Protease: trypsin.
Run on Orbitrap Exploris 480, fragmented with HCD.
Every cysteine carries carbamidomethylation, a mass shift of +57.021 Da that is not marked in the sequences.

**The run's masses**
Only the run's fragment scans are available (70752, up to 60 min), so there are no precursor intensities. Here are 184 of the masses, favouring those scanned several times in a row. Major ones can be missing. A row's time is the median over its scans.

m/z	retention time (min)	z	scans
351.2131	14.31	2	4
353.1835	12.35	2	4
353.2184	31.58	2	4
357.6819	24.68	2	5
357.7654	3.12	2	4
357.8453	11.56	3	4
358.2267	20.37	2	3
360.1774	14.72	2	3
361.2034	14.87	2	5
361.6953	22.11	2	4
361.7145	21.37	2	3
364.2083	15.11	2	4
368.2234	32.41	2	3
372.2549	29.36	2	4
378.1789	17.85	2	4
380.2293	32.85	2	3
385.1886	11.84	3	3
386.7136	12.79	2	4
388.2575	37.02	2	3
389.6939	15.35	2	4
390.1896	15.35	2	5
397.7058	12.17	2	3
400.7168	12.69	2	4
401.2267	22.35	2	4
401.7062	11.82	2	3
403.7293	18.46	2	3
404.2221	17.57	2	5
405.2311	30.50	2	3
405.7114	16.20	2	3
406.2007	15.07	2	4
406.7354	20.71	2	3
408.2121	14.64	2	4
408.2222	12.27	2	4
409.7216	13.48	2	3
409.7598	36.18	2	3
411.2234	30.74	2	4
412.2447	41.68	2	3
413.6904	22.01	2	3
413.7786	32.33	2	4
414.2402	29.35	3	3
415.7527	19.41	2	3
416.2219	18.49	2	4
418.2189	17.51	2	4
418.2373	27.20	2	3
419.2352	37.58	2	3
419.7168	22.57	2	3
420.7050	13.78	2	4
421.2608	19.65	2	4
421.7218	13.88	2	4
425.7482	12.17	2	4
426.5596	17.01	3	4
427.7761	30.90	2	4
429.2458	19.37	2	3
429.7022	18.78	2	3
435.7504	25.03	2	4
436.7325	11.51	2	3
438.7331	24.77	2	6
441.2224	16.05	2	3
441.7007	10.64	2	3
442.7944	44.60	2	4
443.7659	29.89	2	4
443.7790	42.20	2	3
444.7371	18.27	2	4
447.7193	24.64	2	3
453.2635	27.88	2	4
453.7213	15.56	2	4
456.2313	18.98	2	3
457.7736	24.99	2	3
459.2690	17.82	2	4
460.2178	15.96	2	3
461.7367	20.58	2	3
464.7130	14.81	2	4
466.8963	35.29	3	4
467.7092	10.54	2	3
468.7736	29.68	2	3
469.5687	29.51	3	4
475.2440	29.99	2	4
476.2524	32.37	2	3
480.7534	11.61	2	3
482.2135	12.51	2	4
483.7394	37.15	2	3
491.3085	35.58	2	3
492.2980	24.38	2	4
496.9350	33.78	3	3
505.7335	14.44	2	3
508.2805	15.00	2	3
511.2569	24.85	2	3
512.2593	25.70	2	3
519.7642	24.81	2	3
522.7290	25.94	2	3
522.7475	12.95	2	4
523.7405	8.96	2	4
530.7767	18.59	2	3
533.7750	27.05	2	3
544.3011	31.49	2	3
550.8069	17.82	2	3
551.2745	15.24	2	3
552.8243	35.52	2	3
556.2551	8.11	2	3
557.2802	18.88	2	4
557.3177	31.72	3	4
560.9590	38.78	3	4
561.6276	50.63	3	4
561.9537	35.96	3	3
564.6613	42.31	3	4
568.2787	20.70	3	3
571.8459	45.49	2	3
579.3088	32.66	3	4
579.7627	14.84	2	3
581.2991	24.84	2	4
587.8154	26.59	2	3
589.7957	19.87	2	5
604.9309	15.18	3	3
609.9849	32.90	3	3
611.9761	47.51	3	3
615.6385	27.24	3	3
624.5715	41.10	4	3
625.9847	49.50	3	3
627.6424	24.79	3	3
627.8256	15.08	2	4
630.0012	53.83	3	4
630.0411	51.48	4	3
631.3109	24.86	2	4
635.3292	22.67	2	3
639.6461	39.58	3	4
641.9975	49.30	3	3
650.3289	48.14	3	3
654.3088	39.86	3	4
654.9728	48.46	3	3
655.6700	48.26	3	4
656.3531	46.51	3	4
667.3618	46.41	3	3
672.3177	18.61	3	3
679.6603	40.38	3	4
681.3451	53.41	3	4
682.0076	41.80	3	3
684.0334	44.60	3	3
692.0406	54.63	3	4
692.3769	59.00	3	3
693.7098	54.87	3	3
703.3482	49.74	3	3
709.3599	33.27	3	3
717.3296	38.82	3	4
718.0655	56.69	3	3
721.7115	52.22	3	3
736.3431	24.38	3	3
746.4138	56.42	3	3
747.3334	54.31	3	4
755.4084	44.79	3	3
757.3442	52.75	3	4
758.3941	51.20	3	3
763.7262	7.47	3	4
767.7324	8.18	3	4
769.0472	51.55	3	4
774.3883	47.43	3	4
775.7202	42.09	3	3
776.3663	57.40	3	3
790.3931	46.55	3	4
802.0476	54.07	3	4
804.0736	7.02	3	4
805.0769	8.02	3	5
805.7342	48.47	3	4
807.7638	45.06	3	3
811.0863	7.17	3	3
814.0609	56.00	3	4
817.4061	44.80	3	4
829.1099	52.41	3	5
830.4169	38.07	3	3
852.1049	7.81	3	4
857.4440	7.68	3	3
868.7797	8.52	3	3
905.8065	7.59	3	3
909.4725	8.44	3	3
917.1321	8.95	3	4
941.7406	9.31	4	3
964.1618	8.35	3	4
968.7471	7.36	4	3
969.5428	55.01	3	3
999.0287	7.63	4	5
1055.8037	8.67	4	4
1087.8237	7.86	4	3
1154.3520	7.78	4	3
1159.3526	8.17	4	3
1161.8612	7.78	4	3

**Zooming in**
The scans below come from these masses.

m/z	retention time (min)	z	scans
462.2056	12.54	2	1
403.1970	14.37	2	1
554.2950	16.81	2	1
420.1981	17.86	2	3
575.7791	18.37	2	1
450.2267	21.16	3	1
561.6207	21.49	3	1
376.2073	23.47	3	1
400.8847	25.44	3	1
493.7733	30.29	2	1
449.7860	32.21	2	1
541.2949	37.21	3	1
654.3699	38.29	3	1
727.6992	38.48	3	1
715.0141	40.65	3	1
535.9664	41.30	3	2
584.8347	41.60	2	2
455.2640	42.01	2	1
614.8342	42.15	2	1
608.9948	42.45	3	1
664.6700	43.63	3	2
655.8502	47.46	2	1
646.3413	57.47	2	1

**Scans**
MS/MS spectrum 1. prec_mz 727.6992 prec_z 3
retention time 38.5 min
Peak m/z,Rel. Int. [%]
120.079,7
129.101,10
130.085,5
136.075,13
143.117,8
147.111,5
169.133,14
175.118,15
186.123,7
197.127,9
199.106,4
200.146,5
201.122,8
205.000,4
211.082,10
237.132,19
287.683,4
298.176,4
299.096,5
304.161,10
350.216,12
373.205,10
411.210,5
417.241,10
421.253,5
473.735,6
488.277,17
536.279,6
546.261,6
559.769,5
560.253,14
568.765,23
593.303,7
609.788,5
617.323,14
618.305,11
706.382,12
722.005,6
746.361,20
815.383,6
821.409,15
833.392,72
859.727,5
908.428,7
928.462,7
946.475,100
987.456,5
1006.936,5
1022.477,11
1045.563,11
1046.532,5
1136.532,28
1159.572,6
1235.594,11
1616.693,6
Assignments:
mz,ion
946.475,y8
833.392,y7
1136.532,b11
568.765,b11^2+
746.361,y6
237.132,b2
488.277,y4
175.118,y1
821.409,b8
617.323,y5
560.253,b11-NH3^2+
350.216,b3
706.382,b7
1022.477,b10
1045.563,y9
618.305,b12^2+
1235.594,b12
417.241,y3
304.161,y2
201.122,int LS
908.428,b9
928.462,y8-H2O
593.303,b6
536.279,b5
1159.572,y10
815.383,y7-H2O
473.735,y8^2+
722.005,parent-NH3^3+
421.253,b4
559.769,b11-H2O^2+
411.210,b8^2+
609.788,b12-NH3^2+
Proposed peptides:
#1 VHLADGLDSNNVLSEEAIER | 99%

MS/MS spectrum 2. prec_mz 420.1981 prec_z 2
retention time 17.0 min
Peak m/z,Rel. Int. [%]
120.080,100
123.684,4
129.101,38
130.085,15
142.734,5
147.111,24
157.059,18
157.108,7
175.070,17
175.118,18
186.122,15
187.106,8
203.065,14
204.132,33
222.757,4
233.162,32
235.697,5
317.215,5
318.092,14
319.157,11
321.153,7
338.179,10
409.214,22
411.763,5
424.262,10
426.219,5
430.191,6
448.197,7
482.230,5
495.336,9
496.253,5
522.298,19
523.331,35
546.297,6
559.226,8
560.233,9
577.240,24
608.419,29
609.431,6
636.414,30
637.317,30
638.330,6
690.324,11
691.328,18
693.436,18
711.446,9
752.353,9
Assignments:
mz,ion
637.317,y5
409.214,y3
522.298,y4
175.118,y1
175.070,a2
318.092,b3
203.065,b2
338.179,y2
752.353,y6
321.153,y2-NH3
157.108,y1-H2O
Proposed peptides:
#1 SDDLAYR | 99%

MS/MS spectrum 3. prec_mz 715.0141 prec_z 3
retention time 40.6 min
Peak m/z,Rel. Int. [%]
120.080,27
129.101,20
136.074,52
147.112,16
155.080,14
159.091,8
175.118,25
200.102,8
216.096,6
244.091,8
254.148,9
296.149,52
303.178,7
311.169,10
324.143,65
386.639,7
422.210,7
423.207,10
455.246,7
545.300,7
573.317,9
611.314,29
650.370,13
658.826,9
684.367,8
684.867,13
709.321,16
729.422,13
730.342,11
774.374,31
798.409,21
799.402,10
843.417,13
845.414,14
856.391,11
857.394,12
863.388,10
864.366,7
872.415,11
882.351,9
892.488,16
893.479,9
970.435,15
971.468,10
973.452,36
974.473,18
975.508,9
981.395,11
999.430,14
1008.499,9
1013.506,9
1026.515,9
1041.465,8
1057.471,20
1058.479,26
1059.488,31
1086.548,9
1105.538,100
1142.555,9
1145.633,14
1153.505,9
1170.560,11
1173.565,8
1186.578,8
Assignments:
mz,ion
136.074,imm Y
774.374,b6
1059.488,y8 M+2
611.314,b5
120.080,imm F
1058.479,y8 M+1
175.118,y1
1057.471,y8
709.321,y5
970.435,y7
845.414,b7
1170.560,y9
856.391,y6
423.207,b7^2+
1086.548,b9
1153.505,y9-NH3
Proposed peptides:
#1 RDPELYAQLSNFQDQYR | 99%

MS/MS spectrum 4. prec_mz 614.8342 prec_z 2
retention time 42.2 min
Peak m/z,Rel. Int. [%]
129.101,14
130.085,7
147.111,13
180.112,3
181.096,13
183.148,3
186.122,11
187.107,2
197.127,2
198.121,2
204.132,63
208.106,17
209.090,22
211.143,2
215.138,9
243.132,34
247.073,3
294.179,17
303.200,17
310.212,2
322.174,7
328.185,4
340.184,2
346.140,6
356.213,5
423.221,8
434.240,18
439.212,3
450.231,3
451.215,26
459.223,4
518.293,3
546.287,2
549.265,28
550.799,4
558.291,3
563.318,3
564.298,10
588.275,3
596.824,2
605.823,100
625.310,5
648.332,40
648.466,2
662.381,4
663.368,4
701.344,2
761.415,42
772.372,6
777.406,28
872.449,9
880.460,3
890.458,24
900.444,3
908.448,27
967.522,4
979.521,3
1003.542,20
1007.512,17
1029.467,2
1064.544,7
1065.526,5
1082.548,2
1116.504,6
Assignments: nothing assigned
Proposed peptides: no reliable match

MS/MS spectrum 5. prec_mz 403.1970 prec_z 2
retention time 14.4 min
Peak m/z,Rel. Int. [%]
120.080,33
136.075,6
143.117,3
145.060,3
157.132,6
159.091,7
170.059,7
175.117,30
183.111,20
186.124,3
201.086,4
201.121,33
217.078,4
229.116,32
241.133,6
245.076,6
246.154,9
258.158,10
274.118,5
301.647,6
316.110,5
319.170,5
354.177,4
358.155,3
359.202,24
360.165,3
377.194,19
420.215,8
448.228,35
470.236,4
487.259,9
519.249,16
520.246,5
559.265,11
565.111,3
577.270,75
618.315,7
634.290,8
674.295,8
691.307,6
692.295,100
Assignments:
mz,ion
692.295,y6
577.270,y5
448.228,y4
201.121,a2
229.116,b2
175.117,y1
377.194,y3
559.265,y5-H2O
246.154,y2
245.076,int DE
274.118,int AMA
316.110,int DEA
201.086,int EA
217.078,int DE-CO
360.165,y3-NH3
358.155,b3
Proposed peptides:
#1 LDEAMAR | 95%

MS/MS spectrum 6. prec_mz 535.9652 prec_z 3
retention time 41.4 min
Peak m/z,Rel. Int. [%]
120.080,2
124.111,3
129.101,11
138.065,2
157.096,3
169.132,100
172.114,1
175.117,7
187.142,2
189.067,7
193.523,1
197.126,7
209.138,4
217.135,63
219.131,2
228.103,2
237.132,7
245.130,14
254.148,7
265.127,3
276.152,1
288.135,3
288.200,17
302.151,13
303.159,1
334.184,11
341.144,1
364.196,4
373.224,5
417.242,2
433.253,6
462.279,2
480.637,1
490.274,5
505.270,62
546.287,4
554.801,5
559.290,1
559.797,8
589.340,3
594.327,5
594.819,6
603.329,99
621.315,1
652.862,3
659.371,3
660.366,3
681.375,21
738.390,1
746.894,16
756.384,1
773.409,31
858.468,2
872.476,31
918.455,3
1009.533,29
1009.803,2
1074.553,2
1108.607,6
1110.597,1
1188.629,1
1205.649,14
Assignments:
mz,ion
169.132,int VP-CO
603.329,y10^2+
217.135,a2
505.270,y8^2+
872.476,y7
773.409,y6
1009.533,y8
681.375,y12^2+
288.200,y2
746.894,y13^2+
245.130,b2
1205.649,y10
302.151,b3
334.184,int PVH
129.101,int GV-CO
197.126,int VP
237.132,int VH
189.067,int MG
254.148,int GVP
175.117,y1
1108.607,y9
594.819,y10-NH3^2+
433.253,int VPVH
554.801,y9^2+
594.327,y10-H2O^2+
546.287,y4
209.138,int VH-CO
659.371,y5
157.096,int GV
652.862,y11^2+
288.135,int MGV
417.242,y3
756.384,y6-NH3
1188.629,y10-NH3
Proposed peptides:
#1 LMGVPVHVNIEEIR | 99%

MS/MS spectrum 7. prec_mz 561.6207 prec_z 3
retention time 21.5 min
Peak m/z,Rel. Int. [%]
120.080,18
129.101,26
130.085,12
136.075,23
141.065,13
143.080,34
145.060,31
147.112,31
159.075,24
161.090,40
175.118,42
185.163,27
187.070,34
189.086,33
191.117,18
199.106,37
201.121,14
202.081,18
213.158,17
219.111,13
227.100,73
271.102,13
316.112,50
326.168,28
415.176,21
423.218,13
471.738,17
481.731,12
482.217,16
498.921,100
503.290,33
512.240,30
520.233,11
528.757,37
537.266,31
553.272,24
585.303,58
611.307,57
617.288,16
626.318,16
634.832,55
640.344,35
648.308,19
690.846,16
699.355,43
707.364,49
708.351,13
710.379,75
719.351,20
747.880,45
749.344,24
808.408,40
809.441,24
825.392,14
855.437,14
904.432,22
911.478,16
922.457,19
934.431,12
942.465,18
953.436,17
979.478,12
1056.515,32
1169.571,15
Assignments:
mz,ion
498.921,y13^3+
585.303,y10^2+
634.832,y11^2+
747.880,y13^2+
699.355,y12^2+
175.118,y1
161.090,a2
528.757,y9^2+
640.344,y5
189.086,b2
503.290,y4
1056.515,y9
326.168,int PEV
415.176,b4
942.465,y8
471.738,y8^2+
626.318,y11-NH3^2+
690.846,b13^2+
855.437,y7
Proposed peptides:
#1 STPEVLNSSQHSLQR | 99%

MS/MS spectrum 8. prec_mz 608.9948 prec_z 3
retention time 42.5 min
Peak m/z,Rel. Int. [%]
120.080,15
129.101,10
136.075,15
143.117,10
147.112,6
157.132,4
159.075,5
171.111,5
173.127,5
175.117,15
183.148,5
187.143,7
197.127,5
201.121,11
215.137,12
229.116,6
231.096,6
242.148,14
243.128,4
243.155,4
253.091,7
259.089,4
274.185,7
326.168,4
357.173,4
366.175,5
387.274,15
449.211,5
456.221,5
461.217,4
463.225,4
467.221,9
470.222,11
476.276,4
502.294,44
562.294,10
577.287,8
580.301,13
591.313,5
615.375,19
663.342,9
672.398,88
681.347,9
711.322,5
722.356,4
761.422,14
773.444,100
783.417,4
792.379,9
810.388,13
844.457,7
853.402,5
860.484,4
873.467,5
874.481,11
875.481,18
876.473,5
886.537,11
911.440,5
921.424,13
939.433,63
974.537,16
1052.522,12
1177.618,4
Assignments:
mz,ion
773.444,y7
672.398,y6
939.433,b8
502.294,y4
615.375,y5
175.117,y1
387.274,y3
810.388,b7
580.301,b5
921.424,b8-H2O
1052.522,b9
215.137,int TI
470.222,b8^2+
886.537,y8
201.121,a2
562.294,b5-H2O
143.117,int GI-CO
467.221,b4
792.379,b7-H2O
663.342,b6-H2O
681.347,b6
577.287,b10^2+
274.185,y2
187.143,int TI-CO
231.096,int TE
229.116,b2
197.127,int TI-H2O
449.211,b4-H2O
366.175,b3
171.111,int GI
911.440,a8
159.075,int TG
461.217,b8-H2O^2+
259.089,int EE
Proposed peptides:
#1 VEHTITEEITGIDIVR | 99%

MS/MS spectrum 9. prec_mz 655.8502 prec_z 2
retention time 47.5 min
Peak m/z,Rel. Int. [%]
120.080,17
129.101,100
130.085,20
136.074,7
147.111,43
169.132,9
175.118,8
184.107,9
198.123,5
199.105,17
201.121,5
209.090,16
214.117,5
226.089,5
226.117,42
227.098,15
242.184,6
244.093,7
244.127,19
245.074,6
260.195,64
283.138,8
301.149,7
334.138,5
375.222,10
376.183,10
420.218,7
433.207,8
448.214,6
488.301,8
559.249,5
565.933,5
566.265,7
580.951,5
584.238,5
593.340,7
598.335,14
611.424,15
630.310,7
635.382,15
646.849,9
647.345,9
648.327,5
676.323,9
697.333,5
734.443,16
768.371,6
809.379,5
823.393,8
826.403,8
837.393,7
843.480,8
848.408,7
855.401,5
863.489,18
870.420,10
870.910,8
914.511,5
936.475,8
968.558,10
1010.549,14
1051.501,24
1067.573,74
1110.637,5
Assignments:
mz,ion
129.101,y1-H2O
1067.573,y9
260.195,y2
147.111,y1
226.117,b2-H2O
1051.501,b9
130.085,y1-NH3
244.127,b2
863.489,y7
120.080,imm F
734.443,y6
635.382,y5
227.098,b2-NH3
598.335,y10^2+
1010.549,y8
375.222,y3
376.183,int FEV
647.345,parent-NH3^2+
646.849,parent-H2O^2+
676.323,b6
283.138,b3-H2O
488.301,y4
433.207,int GFEV
936.475,b8
823.393,b7
301.149,b3
420.218,a4
448.214,b4
242.184,y2-H2O
648.327,a6
334.138,int GFE
559.249,b5-H2O
Proposed peptides:
#1 DKGFEVFLDLK | 99%
Likely co-fragmented peptide: M[Oxidation]GHIELASPVAHIWFLK [z=3] - y4 593.340, b6 697.333, y6 843.480, b8 855.401, y9 1110.637

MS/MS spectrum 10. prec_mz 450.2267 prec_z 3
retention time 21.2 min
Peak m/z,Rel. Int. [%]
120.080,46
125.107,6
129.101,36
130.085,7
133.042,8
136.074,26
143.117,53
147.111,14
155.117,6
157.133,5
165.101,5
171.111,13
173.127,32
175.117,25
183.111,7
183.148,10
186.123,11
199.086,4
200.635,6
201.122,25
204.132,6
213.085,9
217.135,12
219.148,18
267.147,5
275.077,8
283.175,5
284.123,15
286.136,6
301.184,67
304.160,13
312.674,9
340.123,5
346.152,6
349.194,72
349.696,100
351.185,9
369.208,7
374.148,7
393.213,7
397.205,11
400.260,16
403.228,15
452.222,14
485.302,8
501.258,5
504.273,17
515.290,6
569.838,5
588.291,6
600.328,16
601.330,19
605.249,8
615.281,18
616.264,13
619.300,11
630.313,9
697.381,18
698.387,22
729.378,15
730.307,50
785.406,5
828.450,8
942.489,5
Assignments:
mz,ion
120.080,imm F
175.117,y1
219.148,a2
400.260,y3
729.378,y6
630.313,y5
828.450,y7
133.042,imm C(cam)
515.290,y4
200.635,y3^2+
942.489,y8
Proposed peptides:
#1 VFCNVVDDPKR | 90%
Likely co-fragmented peptide: LSPDAIPGK [z=2] - y1 147.111, b2 201.122, y2 204.132, y3 301.184, y5 485.302, y6 600.328, y7 697.381

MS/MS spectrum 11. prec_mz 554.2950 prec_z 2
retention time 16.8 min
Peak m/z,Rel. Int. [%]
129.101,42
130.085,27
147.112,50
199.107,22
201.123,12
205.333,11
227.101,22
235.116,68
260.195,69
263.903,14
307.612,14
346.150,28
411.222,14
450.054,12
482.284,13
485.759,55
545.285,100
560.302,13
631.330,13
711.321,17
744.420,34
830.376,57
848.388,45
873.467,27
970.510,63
Assignments:
mz,ion
545.285,parent-H2O^2+
260.195,y2
235.116,b2
970.510,y9
830.376,b8-H2O
485.759,y9^2+
147.112,y1
848.388,b8
129.101,y1-H2O
744.420,y7
346.150,b3-H2O
873.467,y8
130.085,y1-NH3
199.107,int PE-CO
227.101,int PE
411.222,int PELA
560.302,y5
631.330,y6
Proposed peptides:
#1 HPELAGQDLK | 99%

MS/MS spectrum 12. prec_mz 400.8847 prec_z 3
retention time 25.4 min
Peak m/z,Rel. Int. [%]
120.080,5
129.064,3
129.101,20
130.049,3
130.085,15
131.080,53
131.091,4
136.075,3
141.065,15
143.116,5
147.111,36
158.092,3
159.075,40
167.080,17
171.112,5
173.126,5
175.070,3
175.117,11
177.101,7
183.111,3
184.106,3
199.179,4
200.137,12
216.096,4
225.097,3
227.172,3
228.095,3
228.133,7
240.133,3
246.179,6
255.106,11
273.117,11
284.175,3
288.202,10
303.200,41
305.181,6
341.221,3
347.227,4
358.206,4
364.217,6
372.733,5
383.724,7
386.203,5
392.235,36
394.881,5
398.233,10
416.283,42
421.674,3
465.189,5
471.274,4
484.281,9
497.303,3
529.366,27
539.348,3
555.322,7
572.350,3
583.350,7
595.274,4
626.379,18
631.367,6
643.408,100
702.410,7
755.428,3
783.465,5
Assignments:
mz,ion
392.235,y7^2+
147.111,y1
129.101,y1-H2O
130.085,y1-NH3
484.281,y4
383.724,y7-NH3^2+
583.350,y5
783.465,y7
394.881,parent-H2O^3+
471.274,y9^2+
347.227,y3
Proposed peptides:
#1 QMGTSLVHSLK | 98%

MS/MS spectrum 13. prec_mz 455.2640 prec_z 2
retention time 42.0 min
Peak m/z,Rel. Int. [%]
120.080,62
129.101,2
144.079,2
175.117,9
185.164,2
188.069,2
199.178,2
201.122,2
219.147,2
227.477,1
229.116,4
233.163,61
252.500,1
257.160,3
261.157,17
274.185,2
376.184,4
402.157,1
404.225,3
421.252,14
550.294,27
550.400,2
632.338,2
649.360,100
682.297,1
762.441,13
Assignments:
mz,ion
649.360,y5
120.080,imm F
233.163,a2
550.294,y4
261.157,b2
421.252,y3
762.441,y6
175.117,y1
376.184,int VEF
229.116,int VE
404.225,y3-NH3
257.160,y2-NH3
201.122,int VE-CO
632.338,y5-NH3
274.185,y2
Proposed peptides:
#1 FIVEFVR | 99%

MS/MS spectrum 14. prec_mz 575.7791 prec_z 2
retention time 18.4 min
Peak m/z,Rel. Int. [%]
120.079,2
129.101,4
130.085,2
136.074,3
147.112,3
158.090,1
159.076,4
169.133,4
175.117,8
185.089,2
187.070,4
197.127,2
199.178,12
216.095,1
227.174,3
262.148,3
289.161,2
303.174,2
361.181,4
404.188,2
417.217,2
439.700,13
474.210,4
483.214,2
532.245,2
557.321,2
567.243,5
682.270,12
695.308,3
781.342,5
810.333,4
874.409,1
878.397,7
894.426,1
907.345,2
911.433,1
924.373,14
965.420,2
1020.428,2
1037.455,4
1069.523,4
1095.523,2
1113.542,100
Assignments:
mz,ion
924.373,y7
199.178,a2
175.117,y1
1037.455,y8
810.333,y6
136.074,imm Y
695.308,y5
227.174,b2
417.217,y3
907.345,y7-NH3
532.245,y4
1020.428,y8-NH3
303.174,y2
158.090,y1-NH3
Proposed peptides:
#1 ILNDYDNQR | 99%

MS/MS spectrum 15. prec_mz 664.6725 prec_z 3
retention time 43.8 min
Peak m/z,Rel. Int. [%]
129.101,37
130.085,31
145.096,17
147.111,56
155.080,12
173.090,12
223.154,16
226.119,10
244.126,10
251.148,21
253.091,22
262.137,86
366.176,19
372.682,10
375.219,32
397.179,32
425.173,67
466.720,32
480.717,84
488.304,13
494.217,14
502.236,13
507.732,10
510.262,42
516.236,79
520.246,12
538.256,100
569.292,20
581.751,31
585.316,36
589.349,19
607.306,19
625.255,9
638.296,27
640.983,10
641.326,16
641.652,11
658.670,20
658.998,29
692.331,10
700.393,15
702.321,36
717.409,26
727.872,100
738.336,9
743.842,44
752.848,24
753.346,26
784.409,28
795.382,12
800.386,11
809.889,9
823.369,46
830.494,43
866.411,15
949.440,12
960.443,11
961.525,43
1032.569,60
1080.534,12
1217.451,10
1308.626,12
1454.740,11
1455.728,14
Assignments:
mz,ion
538.256,b5
727.872,y13^2+
262.137,y2
480.717,b9^2+
516.236,b10^2+
425.173,b4
1032.569,y9
147.111,y1
823.369,b8
743.842,b14-H2O^2+
961.525,y8
830.494,y7
510.262,a5
129.101,y1-H2O
702.321,b13^2+
585.316,y10^2+
375.219,y3
397.179,a4
130.085,y1-NH3
581.751,b11^2+
658.998,parent-NH3^3+
784.409,y14^2+
638.296,b12^2+
753.346,b14^2+ M+1
717.409,y6
752.848,b14^2+
253.091,int DH
251.148,int HI
658.670,parent-H2O^3+
366.176,int DHI
589.349,y5
607.306,y16^3+
145.096,a2
223.154,int HI-CO
494.217,int PGMHA
488.304,y4
520.246,b5-H2O
155.080,b2-H2O
173.090,b2
800.386,b15-H2O^2+
1454.740,y13
692.331,b7
244.126,y2-H2O
625.255,int PGMHAM
Proposed peptides:
#1 ATDHIPGMHAMIQTLIDK | 99%

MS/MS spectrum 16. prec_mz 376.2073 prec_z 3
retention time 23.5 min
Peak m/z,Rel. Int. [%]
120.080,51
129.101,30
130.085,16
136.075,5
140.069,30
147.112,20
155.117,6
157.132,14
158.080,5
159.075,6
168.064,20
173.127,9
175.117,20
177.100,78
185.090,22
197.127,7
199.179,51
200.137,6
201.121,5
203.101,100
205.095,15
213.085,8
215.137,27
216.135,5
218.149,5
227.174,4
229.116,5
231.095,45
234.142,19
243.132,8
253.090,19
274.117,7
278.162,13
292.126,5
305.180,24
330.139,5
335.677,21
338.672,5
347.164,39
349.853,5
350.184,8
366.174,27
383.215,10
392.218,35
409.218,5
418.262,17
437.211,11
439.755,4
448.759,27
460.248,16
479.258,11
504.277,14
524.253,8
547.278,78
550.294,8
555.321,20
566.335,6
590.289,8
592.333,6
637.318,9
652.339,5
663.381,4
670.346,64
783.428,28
Assignments:
mz,ion
203.101,a2
670.346,y6
199.179,int LI-CO
231.095,b2
392.218,y7^2+
129.101,y1-H2O
783.428,y7
448.759,y8^2+
215.137,int EL-CO
366.174,int IDH
305.180,y3
335.677,y6^2+
555.321,y5
147.112,y1
234.142,y2
253.090,int DH
418.262,y4
130.085,y1-NH3
504.277,y9-H2O^2+
278.162,y5^2+
437.211,int DHIA
479.258,int LIDH
383.215,y7-H2O^2+
243.132,int EL
213.085,b2-H2O
159.075,int AS
409.218,int HIAS
216.135,y2-H2O
201.121,y4-NH3^2+
229.116,int ID
652.339,y6-H2O
439.755,y8-H2O^2+
227.174,int LI
Proposed peptides:
#1 TELIDHIASK | 99%

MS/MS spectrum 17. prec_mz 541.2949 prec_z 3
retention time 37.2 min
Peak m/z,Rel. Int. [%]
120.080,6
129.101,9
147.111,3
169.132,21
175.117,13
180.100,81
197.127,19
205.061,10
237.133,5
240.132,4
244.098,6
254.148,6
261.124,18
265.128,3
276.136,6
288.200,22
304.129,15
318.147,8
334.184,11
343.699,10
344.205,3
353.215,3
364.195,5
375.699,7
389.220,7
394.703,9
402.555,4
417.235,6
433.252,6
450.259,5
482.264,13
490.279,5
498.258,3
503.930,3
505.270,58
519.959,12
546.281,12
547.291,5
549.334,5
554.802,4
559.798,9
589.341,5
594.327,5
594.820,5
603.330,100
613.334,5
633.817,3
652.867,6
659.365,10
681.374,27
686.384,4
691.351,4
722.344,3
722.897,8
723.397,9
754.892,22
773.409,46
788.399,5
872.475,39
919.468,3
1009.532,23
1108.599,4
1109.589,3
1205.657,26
Compared with scan 6, this peptide measures about 15.99 Da heavier. Recurring here: scan 6's y8, y8^2+, y9, y9^2+, y10, y10^2+, y11^2+ and y12^2+. Moved by the same mass, divided by the ion's charge: scan 6's b2 to 261.124, b3 to 318.147, y13^2+ to 754.892.
Assignments:
mz,ion
603.330,y10^2+
505.270,y8^2+
773.409,y6
872.475,y7
681.374,y12^2+
1205.657,y10
1009.532,y8
288.200,y2
754.892,y13^2+
197.127,b2-CH4SO
261.124,b2
304.129,int M[Oxidation]GV
175.117,y1
519.959,parent-CH4SO^3+
546.281,y4
334.184,int PVH
659.365,y5
205.061,int M[Oxidation]G
723.397,y13-CH4SO^2+ M+1
318.147,b3
722.897,y13-CH4SO^2+
375.699,b7^2+
254.148,b3-CH4SO
652.867,y11^2+
433.252,int VPVH
237.133,int VH
613.334,b6
547.291,int PVHVN
594.327,y10-H2O^2+
594.820,y10-NH3^2+
549.334,b6-CH4SO
1108.599,y9
554.802,y9^2+
353.215,b4-CH4SO
265.128,y4-NH3^2+
Proposed peptides:
#1 LM[Oxidation]GVPVHVNIEEIR | 99%

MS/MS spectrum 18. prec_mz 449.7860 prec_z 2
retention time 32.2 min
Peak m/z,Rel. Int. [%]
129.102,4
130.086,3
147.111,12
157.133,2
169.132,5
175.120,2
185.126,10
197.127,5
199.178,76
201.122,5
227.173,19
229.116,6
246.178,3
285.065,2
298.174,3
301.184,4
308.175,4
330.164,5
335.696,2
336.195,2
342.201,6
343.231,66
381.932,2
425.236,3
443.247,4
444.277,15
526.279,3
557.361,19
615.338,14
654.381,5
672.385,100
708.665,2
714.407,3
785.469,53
Assignments:
mz,ion
672.385,y6
199.178,a2
343.231,y3
785.469,y7
557.361,y5
227.173,b2
444.277,y4
147.111,y1
229.116,int LD
342.201,b3
654.381,y6-H2O
169.132,int PV-CO
330.164,int DIT
201.122,int LD-CO
197.127,int PV
443.247,int LDIT
129.102,y1-H2O
130.086,y1-NH3
246.178,y2
298.174,int TPV
Proposed peptides:
#1 ILDITPVK | 99%

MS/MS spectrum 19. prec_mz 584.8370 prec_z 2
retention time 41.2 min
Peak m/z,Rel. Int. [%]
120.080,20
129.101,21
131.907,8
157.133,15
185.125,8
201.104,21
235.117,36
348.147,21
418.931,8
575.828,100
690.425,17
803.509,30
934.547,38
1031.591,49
Assignments:
mz,ion
575.828,parent-H2O^2+
1031.591,y9
934.547,y8
235.117,b2
803.509,y7
348.147,b3-H2O
120.080,imm F
690.425,y6
Proposed peptides:
#1 HPMLFVIGVR | 90%

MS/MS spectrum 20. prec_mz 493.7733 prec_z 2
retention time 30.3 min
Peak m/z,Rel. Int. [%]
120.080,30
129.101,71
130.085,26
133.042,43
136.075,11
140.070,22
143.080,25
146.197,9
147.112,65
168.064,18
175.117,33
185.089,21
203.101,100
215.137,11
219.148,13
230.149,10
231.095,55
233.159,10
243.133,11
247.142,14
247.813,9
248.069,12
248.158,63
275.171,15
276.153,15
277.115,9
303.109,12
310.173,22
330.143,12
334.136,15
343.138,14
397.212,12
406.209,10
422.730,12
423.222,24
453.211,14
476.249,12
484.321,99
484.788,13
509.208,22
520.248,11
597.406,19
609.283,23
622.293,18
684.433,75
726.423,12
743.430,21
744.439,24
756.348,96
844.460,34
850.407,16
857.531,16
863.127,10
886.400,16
Assignments:
mz,ion
484.321,y4
684.433,y6
133.042,imm C(cam)
844.460,y7
175.117,y1
143.080,b2
597.406,y5
303.109,b3
422.730,y7^2+
Proposed peptides:
#1 AACSLPVLR | 90%

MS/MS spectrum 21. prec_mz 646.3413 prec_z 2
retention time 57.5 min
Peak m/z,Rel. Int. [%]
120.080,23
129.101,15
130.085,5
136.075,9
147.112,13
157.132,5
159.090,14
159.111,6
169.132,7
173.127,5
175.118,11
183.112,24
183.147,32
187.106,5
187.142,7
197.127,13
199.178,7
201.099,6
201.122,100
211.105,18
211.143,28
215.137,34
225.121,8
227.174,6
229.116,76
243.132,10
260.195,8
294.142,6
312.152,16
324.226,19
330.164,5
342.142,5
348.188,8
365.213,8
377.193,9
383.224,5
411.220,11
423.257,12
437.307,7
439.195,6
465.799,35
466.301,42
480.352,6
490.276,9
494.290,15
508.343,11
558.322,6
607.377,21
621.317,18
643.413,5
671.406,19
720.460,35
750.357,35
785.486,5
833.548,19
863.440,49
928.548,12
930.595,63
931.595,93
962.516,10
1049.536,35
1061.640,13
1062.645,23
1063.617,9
Assignments:
mz,ion
863.440,y7
1049.536,y9
750.357,y6
215.137,a2
621.317,y5
312.152,b3-H2O
175.118,y1
411.220,b4-H2O
243.132,b2
962.516,y8
377.193,y3
490.276,y4
225.121,b2-H2O
330.164,b3
Proposed peptides:
#1 ELSVLEMLMAR | 99%

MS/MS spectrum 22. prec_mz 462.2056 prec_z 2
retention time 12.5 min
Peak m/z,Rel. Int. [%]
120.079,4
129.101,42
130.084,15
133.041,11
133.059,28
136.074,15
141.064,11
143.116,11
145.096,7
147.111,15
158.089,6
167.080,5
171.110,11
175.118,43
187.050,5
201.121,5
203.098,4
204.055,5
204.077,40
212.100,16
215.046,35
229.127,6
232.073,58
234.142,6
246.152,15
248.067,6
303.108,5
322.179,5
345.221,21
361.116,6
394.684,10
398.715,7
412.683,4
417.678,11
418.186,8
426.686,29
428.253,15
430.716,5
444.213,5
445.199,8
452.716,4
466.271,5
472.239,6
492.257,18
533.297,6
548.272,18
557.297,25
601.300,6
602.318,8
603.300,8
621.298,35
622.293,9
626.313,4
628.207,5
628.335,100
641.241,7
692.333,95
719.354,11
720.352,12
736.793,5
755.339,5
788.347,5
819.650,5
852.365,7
Assignments:
mz,ion
628.335,y6-CH4SO
692.333,y6
232.073,b2
175.118,y1
204.077,a2
621.298,y5
426.686,y7^2+
557.297,y5-CH4SO
345.221,y3
492.257,y4
133.041,imm C(cam)
417.678,y7-H2O^2+
394.684,y7-CH4SO^2+
852.365,y7
158.089,y1-NH3
361.116,int CAE
303.108,b3
Proposed peptides:
#1 ACAEM[Oxidation]GIR | 99%

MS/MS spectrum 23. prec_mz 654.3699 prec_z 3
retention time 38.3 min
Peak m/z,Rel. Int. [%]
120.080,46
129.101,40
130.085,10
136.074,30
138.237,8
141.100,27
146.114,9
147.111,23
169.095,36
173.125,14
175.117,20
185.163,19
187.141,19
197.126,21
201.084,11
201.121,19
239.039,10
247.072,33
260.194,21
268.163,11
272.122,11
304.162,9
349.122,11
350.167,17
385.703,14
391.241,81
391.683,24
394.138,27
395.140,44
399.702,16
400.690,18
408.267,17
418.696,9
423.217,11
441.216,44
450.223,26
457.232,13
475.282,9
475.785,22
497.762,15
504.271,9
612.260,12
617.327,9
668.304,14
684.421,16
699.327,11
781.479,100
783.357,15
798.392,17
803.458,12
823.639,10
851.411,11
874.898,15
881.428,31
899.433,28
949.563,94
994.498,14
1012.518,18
Assignments:
mz,ion
781.479,y7
949.563,y9
391.241,y7^2+
441.216,b9-H2O^2+
129.101,y1-H2O
169.095,int PA
881.428,b9-H2O
899.433,b9
141.100,int PA-CO
450.223,b9^2+
147.111,y1
197.126,b2
260.194,y2
201.121,int VT
1012.518,b10
798.392,b8
350.167,b7^2+
684.421,y6
399.702,b8^2+
497.762,b10-H2O^2+
173.125,int VT-CO
699.327,b7
423.217,int PPLD
130.085,y1-NH3
475.282,y9^2+
Proposed peptides:
#1 VPGHHNGVTIPAPPLDVLK | 99%

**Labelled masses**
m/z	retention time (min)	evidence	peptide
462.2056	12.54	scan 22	ACAEM[Oxidation]GIR
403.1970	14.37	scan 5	LDEAMAR
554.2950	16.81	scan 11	HPELAGQDLK
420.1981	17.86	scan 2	SDDLAYR
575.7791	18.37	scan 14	ILNDYDNQR
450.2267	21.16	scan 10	VFCNVVDDPKR
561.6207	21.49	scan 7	STPEVLNSSQHSLQR
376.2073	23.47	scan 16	TELIDHIASK
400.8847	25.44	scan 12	QMGTSLVHSLK
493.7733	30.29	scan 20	AACSLPVLR
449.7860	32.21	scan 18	ILDITPVK
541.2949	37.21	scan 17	LM[Oxidation]GVPVHVNIEEIR
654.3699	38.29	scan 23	VPGHHNGVTIPAPPLDVLK
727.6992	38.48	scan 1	VHLADGLDSNNVLSEEAIER
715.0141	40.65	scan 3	RDPELYAQLSNFQDQYR
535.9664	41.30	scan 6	LMGVPVHVNIEEIR
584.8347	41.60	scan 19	HPMLFVIGVR
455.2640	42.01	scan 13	FIVEFVR
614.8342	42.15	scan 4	unlabelled
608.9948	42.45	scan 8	VEHTITEEITGIDIVR
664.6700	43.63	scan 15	ATDHIPGMHAMIQTLIDK
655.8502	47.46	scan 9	DKGFEVFLDLK
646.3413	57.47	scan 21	ELSVLEMLMAR